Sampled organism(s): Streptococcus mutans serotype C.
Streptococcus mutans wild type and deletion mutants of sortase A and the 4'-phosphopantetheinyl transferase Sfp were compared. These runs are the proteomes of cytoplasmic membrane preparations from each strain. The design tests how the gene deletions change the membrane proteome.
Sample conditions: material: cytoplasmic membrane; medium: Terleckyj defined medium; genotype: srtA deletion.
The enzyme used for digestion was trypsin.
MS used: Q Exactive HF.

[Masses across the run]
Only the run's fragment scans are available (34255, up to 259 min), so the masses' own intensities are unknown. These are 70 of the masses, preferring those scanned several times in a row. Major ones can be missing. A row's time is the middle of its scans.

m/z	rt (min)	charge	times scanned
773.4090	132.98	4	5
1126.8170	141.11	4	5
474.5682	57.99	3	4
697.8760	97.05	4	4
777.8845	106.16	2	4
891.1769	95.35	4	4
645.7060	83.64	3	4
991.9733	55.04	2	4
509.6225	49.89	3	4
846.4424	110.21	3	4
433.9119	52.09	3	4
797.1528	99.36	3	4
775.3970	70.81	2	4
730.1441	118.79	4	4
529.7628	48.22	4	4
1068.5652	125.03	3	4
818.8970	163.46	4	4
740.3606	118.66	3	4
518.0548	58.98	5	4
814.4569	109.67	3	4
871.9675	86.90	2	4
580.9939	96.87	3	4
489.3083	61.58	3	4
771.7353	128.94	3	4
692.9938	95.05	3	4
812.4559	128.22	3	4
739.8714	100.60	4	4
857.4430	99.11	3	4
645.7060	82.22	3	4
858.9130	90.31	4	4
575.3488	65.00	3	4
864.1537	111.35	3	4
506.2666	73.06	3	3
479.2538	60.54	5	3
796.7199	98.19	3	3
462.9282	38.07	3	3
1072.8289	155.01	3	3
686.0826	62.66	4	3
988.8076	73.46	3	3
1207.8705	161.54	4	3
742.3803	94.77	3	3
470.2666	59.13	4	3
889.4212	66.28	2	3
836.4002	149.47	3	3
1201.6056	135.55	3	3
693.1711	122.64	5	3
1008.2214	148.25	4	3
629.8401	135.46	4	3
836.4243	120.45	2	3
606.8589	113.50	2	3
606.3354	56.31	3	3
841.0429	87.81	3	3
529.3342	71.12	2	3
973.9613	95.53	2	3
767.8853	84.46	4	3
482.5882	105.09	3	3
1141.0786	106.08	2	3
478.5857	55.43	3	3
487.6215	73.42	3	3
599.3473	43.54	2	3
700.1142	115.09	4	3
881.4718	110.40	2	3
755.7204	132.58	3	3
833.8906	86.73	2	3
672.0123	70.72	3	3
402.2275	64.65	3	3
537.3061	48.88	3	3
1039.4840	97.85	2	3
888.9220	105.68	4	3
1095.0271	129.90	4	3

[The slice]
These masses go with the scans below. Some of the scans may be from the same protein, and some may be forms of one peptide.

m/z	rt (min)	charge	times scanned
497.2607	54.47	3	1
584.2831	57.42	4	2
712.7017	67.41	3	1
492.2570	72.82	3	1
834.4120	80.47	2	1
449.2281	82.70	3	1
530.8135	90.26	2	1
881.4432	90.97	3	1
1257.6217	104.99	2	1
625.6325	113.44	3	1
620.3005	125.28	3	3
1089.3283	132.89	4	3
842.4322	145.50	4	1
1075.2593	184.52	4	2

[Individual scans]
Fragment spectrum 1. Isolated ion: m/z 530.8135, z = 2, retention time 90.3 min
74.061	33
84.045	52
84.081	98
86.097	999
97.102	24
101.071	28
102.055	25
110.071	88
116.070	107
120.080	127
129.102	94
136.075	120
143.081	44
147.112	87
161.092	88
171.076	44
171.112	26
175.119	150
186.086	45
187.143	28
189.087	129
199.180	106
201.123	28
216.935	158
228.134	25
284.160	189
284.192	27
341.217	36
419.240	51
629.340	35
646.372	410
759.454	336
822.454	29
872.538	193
Explained peaks: immonium T 74.06 | immonium L/I 86.10 | a2 161.09 | b2-18 171.08 | y1 175.12 | b2 189.09 | internal IN 228.13 | b3-18 284.16 | internal LIN 341.22 | y3 419.24 | y5-17 629.34 | y5 646.37 | y6 759.45 | y7 872.54
Potential peptides:
1. STLINLLMR (confidence 99%)

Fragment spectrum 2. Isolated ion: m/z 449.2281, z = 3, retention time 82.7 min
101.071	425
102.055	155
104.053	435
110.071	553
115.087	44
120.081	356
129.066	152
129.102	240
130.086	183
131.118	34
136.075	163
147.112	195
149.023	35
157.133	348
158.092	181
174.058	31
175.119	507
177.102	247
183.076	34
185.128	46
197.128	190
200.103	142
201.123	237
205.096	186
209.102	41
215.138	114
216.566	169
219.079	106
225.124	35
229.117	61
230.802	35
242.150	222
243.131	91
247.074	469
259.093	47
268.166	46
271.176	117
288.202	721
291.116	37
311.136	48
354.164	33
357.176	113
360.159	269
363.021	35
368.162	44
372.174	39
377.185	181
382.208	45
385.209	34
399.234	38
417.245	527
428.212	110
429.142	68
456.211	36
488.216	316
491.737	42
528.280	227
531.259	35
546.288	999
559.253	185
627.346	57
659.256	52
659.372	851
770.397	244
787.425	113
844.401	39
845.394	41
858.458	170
Explained peaks: immonium Q 101.07 | immonium E 102.06 | immonium M 104.05 | y1-17 158.09 | y1 175.12 | internal QA 200.10 | internal DL-28 201.12 | internal LE-28 215.14 | a2 219.08 | internal LE-18 225.12 | internal DL 229.12 | internal LQ 242.15 | internal LE 243.13 | b2 247.07 | internal EE 259.09 | y2-17 271.18 | y2 288.20 | internal LEE-18 354.16 | internal DLQ 357.18 | b3 360.16 | internal LEE 372.17 | y6-18(2+) 385.21 | y3-18 399.23 | y3 417.25 | internal DLQA 428.21 | b4 488.22 | y4-18 528.28 | a5 531.26 | y4 546.29 | b5 559.25 | y5 659.37 | y6-17 770.40 | y6 787.43 | y7 858.46
Potential peptides:
1. MDLQAQLEELR (confidence 90%)

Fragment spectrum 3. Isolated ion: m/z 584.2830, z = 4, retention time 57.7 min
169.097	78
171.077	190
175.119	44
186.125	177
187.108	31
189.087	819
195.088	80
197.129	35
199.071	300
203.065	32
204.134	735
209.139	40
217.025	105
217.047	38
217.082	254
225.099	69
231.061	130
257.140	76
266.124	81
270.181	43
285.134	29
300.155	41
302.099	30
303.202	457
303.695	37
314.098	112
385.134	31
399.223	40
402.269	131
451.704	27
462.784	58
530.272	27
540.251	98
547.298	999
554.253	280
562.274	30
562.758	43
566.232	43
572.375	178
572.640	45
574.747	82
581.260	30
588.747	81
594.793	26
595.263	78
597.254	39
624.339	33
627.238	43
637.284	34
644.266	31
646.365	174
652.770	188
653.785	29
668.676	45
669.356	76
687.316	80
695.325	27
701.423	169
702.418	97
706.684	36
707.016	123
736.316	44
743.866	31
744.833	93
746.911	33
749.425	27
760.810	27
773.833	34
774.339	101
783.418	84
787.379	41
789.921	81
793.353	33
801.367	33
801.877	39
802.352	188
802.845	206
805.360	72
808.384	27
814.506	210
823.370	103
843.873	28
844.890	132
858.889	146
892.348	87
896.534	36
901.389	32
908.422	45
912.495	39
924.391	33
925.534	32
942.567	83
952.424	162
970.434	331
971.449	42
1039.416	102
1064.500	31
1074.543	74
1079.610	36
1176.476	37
Explained peaks: y2-18 186.13 | y2-17 187.11 | a2 189.09 | b2-18 199.07 | y2 204.13 | b2 217.08 | internal GLV 270.18 | internal IEG 300.16 | internal DDA 302.10 | y3 303.20 | b3-18 314.10 | internal EGLV 399.22 | y4 402.27 | y9-18(2+) 462.78 | y6 572.38 | y15(3+) 572.64 | y12-17(2+) 669.36 | y7 701.42 | y19(3+) 706.68 | b13(2+) 760.81 | y14(2+) 789.92 | y8 814.51 | b16-18(2+) 901.39 | y9-17 925.53 | y9 942.57 | y10 1079.61
Potential peptides:
1. DTDDATHSHQFHQIEGLVVGK (confidence 99%)

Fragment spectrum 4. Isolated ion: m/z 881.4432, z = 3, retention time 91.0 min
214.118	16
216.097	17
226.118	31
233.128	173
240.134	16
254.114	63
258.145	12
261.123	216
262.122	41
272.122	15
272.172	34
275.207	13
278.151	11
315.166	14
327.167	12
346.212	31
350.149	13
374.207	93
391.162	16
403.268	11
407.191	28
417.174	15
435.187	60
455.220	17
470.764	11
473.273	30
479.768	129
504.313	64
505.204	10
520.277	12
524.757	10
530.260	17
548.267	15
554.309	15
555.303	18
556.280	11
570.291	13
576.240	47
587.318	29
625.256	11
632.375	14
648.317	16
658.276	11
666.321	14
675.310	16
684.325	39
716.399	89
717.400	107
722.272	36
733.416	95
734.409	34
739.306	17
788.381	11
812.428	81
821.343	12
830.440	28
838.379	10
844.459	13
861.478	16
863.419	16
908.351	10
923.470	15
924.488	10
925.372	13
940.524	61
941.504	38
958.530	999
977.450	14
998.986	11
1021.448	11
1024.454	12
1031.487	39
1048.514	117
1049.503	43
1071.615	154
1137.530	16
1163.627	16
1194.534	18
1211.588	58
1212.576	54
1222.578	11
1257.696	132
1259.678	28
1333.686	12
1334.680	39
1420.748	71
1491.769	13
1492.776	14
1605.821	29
Explained peaks: internal VN 214.12 | internal PQ 226.12 | internal PY-28 233.13 | b3-18 254.11 | internal PY 261.12 | b3 272.12 | y2 275.21 | internal PQT 327.17 | internal YW 350.15 | internal PYI 374.21 | internal NFE 391.16 | y3 403.27 | a4 407.19 | b4-18 417.17 | b4 435.19 | internal PQTQ 455.22 | y8-18(2+) 470.76 | internal PYIV 473.27 | y8(2+) 479.77 | y4 504.31 | internal NFEN 505.20 | a5 520.28 | b5-18 530.26 | b5 548.27 | internal PYIVN 587.32 | y5 632.38 | internal PQTQTQ 684.33 | y6-17 716.40 | y6 733.42 | y7-17 844.46 | y7 861.48 | y8-18 940.52 | y8-17 941.50 | y8 958.53 | y9 1071.62 | b11 1222.58 | y10 1257.70 | y11 1420.75 | y12 1491.77 | y12+i 1492.78 | y13 1605.82
Potential peptides:
1. SSPYIVNFENAYWIPQTQTQKK (confidence 99%)

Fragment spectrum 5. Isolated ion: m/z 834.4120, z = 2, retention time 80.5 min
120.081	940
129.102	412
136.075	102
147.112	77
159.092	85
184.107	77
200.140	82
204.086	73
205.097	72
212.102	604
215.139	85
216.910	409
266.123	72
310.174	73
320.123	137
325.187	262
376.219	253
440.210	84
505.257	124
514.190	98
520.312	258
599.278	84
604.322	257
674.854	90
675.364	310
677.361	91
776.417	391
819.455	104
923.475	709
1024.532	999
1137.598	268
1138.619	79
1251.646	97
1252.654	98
Explained peaks: immonium F 120.08 | y1-18 129.10 | y1 147.11 | internal PN-28 184.11 | b2 205.10 | internal PN 212.10 | internal LT 215.14 | b3 320.12 | internal PNL 325.19 | y4 376.22 | internal DPNL 440.21 | y5 505.26 | b5-17 514.19 | y6 604.32 | y13(2+) 674.85 | y7 675.36 | y8 776.42 | y9 923.48 | y10 1024.53 | y11 1137.60 | y12 1251.65 | y12+i 1252.65
Potential peptides:
1. FGDPNLTFTAVEGATK (confidence 90%)

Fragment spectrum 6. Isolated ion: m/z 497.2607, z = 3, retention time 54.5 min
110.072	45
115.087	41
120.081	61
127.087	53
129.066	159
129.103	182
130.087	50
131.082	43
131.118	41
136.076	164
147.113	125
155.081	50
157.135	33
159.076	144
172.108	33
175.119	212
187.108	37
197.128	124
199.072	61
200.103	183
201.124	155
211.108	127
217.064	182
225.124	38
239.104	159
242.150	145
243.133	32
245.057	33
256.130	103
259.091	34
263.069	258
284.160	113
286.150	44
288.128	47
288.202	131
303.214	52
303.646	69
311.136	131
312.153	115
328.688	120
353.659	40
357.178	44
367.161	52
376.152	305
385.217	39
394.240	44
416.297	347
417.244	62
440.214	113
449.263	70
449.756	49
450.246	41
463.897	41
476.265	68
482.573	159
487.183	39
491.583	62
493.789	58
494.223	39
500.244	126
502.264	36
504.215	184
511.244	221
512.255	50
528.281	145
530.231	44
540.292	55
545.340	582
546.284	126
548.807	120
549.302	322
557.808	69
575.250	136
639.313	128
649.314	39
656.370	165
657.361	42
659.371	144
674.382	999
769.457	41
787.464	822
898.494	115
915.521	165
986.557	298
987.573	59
Explained peaks: y1-18 129.10 | y1-17 130.09 | y1 147.11 | internal QA-28 172.11 | b2-64 199.07 | internal QA 200.10 | internal LE-18 225.12 | internal LQ 242.15 | internal LE 243.13 | b2-18 245.06 | internal EE 259.09 | b2 263.07 | y2 303.21 | b3-64 312.15 | y5-18(2+) 328.69 | internal DLQ 357.18 | b3 376.15 | y6(2+) 394.24 | y3 416.30 | b4-64 440.21 | y7-18(2+) 449.26 | y7-17(2+) 449.76 | b4-17 487.18 | precursor-17(3+) 491.58 | y8(2+) 493.79 | b4 504.22 | y4 545.34 | y9-18(2+) 548.81 | y9-17(2+) 549.30 | y9(2+) 557.81 | b5 575.25 | b6-64 639.31 | y5-18 656.37 | y5-17 657.36 | y5 674.38 | y6-18 769.46 | y6 787.46 | y7-17 898.49 | y7 915.52 | y8 986.56
Potential peptides:
1. M(+15.99)DLQAQLEELRK (confidence 99%)

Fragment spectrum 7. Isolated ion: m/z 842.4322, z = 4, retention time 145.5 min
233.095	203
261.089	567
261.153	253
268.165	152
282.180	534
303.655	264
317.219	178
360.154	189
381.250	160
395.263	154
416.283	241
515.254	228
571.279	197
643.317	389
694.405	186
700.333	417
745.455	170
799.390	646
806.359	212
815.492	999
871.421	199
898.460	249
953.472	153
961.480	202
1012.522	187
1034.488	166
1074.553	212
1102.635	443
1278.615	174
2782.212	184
Explained peaks: a2 233.10 | b2 261.09 | y3 317.22 | b3 360.15 | internal PLLA 395.26 | y4 416.28 | y8 815.49 | b8 961.48 | b9 1074.55 | y11 1102.64
Potential peptides:
1. MEVLDYPLLANNNIGAGC(+57.02)TFASSIASQIVLGK (confidence 90%)

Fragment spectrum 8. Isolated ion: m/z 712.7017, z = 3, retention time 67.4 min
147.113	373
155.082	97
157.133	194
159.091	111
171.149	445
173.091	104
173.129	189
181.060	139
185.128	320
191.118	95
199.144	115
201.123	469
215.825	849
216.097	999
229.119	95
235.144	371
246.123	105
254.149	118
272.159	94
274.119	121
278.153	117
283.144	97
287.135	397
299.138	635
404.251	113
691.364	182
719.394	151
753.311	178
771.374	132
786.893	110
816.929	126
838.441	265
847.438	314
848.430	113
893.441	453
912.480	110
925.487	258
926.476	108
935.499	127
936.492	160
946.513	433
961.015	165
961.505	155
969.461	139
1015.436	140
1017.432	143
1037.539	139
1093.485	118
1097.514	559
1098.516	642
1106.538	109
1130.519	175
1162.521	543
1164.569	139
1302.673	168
Explained peaks: y1 147.11 | b2 216.10 | b3 287.14 | y4 404.25 | y7 719.39 | y17(2+) 925.49 | y9 946.51 | y18(2+) 961.02
Potential peptides:
1. SQAAFSELNNKVQESVSGIK (confidence 90%)

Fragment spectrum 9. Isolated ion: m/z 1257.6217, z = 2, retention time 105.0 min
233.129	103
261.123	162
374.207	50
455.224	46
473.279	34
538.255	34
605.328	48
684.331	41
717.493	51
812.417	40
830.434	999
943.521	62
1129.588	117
Relative to scan 4, this peptide measures about 128.08 Da lighter. Shifted by that mass: scan 4's y6 to 605.33 (y5 here), y8 to 830.43 (y7 here), y9 to 943.52 (y8 here).
Explained peaks: internal PY-28 233.13 | internal PY 261.12 | internal PYI 374.21 | internal PQTQ 455.22 | internal PYIV 473.28 | y5 605.33 | internal PQTQTQ 684.33 | y7-18 812.42 | y7 830.43 | y8 943.52 | y9 1129.59
Potential peptides:
1. SSPYIVNFENAYWIPQTQTQK (confidence 60%)
2. none of these (confidence 40%)

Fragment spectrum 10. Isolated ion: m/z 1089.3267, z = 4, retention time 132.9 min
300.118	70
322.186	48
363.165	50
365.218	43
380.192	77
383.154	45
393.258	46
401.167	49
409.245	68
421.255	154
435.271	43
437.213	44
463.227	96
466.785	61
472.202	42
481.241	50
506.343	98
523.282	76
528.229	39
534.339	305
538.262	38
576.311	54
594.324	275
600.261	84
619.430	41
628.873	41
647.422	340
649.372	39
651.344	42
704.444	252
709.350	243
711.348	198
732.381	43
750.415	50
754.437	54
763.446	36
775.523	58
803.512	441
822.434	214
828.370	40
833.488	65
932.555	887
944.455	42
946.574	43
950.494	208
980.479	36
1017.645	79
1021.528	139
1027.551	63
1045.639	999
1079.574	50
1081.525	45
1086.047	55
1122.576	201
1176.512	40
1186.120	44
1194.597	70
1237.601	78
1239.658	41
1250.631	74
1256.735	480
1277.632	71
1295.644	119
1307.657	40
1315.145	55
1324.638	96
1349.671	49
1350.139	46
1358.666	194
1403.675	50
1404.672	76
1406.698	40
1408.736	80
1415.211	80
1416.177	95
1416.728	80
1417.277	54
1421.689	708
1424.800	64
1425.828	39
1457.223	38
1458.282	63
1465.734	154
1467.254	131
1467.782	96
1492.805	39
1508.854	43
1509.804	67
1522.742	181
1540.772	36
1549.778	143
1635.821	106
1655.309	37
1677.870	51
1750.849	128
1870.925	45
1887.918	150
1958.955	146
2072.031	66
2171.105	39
Explained peaks: none made
Potential peptides: no confident match

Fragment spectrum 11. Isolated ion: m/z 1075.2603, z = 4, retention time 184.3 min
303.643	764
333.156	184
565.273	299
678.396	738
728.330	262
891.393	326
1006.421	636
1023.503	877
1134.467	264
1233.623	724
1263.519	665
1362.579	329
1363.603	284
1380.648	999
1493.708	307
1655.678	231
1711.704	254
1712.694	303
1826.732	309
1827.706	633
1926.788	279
Explained peaks: internal GFQ 333.16 | y4 565.27 | b6 678.40 | y5 728.33 | y6 891.39 | y7 1006.42 | b9 1023.50 | y8 1134.47 | y9 1263.52 | y10 1362.58 | b12-17 1363.60 | b12 1380.65 | y13 1711.70 | y13+i 1712.69 | y14 1826.73
Potential peptides:
1. HVLSQISEEIEDIFLGMGFQVVDGYEVEQDYYNFER (confidence 90%)

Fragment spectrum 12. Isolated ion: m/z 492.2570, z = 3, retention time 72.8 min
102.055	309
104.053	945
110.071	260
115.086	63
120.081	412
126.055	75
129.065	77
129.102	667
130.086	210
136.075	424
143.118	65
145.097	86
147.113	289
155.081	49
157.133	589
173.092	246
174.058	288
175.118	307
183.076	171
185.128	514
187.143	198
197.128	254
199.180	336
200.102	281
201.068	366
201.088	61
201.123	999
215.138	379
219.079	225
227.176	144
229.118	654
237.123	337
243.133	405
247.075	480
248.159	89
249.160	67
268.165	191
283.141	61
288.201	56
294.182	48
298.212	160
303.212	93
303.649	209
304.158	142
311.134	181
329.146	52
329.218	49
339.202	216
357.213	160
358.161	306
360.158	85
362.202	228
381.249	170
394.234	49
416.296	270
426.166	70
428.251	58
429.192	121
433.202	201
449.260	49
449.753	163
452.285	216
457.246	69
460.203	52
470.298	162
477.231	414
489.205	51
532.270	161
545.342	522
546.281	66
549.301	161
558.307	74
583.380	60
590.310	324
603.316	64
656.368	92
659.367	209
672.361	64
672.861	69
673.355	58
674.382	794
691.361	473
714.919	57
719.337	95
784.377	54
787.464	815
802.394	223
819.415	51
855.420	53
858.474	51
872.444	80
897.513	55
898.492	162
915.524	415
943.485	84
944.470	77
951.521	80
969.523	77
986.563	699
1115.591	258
Relative to scan 6, the neutral mass is about 15.01 Da lighter. The peaks in common include that scan's y2, y3, y4, y5, y6, y6(2+), y7 and y8. Shifted by that mass: scan 6's b4 to 489.21.
Explained peaks: immonium E 102.06 | immonium M 104.05 | y1-18 129.10 | y1-17 130.09 | y1 147.11 | a2 219.08 | b2 247.08 | y2 303.21 | internal Q(+0.98)AQ 329.15 | internal DLQ(+0.98) 358.16 | b3 360.16 | y6(2+) 394.23 | y3 416.30 | y7-18(2+) 449.26 | y7-17(2+) 449.75 | b4 489.21 | y4 545.34 | y9-18(2+) 549.30 | y9(2+) 558.31 | y5-18 656.37 | y11(2+) 672.36 | y11(2+)+i 672.86 | y5 674.38 | y6 787.46 | y7-18 897.51 | y7-17 898.49 | y7 915.52 | y8-17 969.52 | y8 986.56 | y9 1115.59
Potential peptides:
1. MDLQ(+0.98)AQLEELRK (confidence 99%)

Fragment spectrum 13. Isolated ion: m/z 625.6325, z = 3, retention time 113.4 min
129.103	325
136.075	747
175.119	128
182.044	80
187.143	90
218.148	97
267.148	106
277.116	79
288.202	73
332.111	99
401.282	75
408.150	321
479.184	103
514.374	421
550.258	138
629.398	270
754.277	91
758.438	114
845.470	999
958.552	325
Explained peaks: immonium Y 136.08 | y1 175.12 | y2 288.20 | internal SED 332.11 | y3 401.28 | y4 514.37 | y5 629.40 | b6 754.28 | y6 758.44 | y7 845.47 | y8 958.55
Potential peptides:
1. DM(+15.99)QDTFYISEDILLR (confidence 99%)

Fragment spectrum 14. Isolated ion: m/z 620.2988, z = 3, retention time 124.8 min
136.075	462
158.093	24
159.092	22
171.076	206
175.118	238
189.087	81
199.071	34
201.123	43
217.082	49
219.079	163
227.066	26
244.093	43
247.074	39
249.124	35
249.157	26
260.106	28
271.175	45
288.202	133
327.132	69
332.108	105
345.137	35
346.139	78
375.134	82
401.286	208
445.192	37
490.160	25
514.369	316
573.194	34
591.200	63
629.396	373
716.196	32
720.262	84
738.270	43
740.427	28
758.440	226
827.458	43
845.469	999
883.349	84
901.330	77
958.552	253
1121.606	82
Relative to scan 13, the neutral mass is about 16.00 Da lighter. Recurring here: scan 13's y1, y2, y3, y4, y5, y6, y7 and y8. Moved by the same mass: scan 13's b6 to 738.27.
Explained peaks: immonium Y 136.08 | y1-17 158.09 | y1 175.12 | internal DT-28 189.09 | internal DT-18 199.07 | internal IS 201.12 | internal DT 217.08 | a2 219.08 | internal QD 244.09 | b2 247.07 | internal TF 249.12 | internal MQ 260.11 | y2-17 271.18 | y2 288.20 | internal QDT-18 327.13 | internal SED 332.11 | internal QDT 345.14 | b3 375.13 | y3 401.29 | internal ISED 445.19 | b4 490.16 | y4 514.37 | b5-18 573.19 | b5 591.20 | y5 629.40 | b6-18 720.26 | b6 738.27 | y6-18 740.43 | y6 758.44 | y7-18 827.46 | y7 845.47 | b7 901.33 | y8 958.55 | y9 1121.61
Potential peptides:
1. DMQDTFYISEDILLR (confidence 99%)

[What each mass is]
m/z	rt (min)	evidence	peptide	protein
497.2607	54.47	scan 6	M(+15.99)DLQAQLEELRK	pheS
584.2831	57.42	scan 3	DTDDATHSHQFHQIEGLVVGK	pheS
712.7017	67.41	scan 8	SQAAFSELNNKVQESVSGIK	ATP-binding cassette domain-containing protein (A0AAX1K0N9)
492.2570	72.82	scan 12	MDLQ(+0.98)AQLEELRK	pheS
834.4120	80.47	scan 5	FGDPNLTFTAVEGATK	ATP-binding cassette domain-containing protein (A0AAX1K0N9)
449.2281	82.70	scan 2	MDLQAQLEELR	pheS
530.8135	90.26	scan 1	STLINLLMR	ABC transporter ATP-binding protein (A0AAX1K3S8)
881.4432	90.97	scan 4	SSPYIVNFENAYWIPQTQTQKK	DUF4352 domain-containing protein (A0AAX1K3J3)
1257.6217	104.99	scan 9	SSPYIVNFENAYWIPQTQTQK (uncertain)	DUF4352 domain-containing protein (A0AAX1K3J3), if the peptide is right
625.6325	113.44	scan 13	DM(+15.99)QDTFYISEDILLR	pheS
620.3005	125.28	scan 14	DMQDTFYISEDILLR	pheS
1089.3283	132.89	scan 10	unknown	-
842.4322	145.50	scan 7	MEVLDYPLLANNNIGAGC(+57.02)TFASSIASQIVLGK	thiD
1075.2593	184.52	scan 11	HVLSQISEEIEDIFLGMGFQVVDGYEVEQDYYNFER	pheS

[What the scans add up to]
- Scans 2, 3, 6, 11, 12, 13 and 14: 5 peptides of Phenylalanine--tRNA ligase alpha subunit (pheS, Q8CWX1). These scans cover residues 1-12, 112-147, 158-172 and 205-225 of its 347 residues.
- Scans 5 and 8: 2 peptides of ATP-binding cassette domain-containing protein (IGS65_005305, A0AAX1K0N9). These scans cover residues 195-214 and 437-452 of its 587 residues.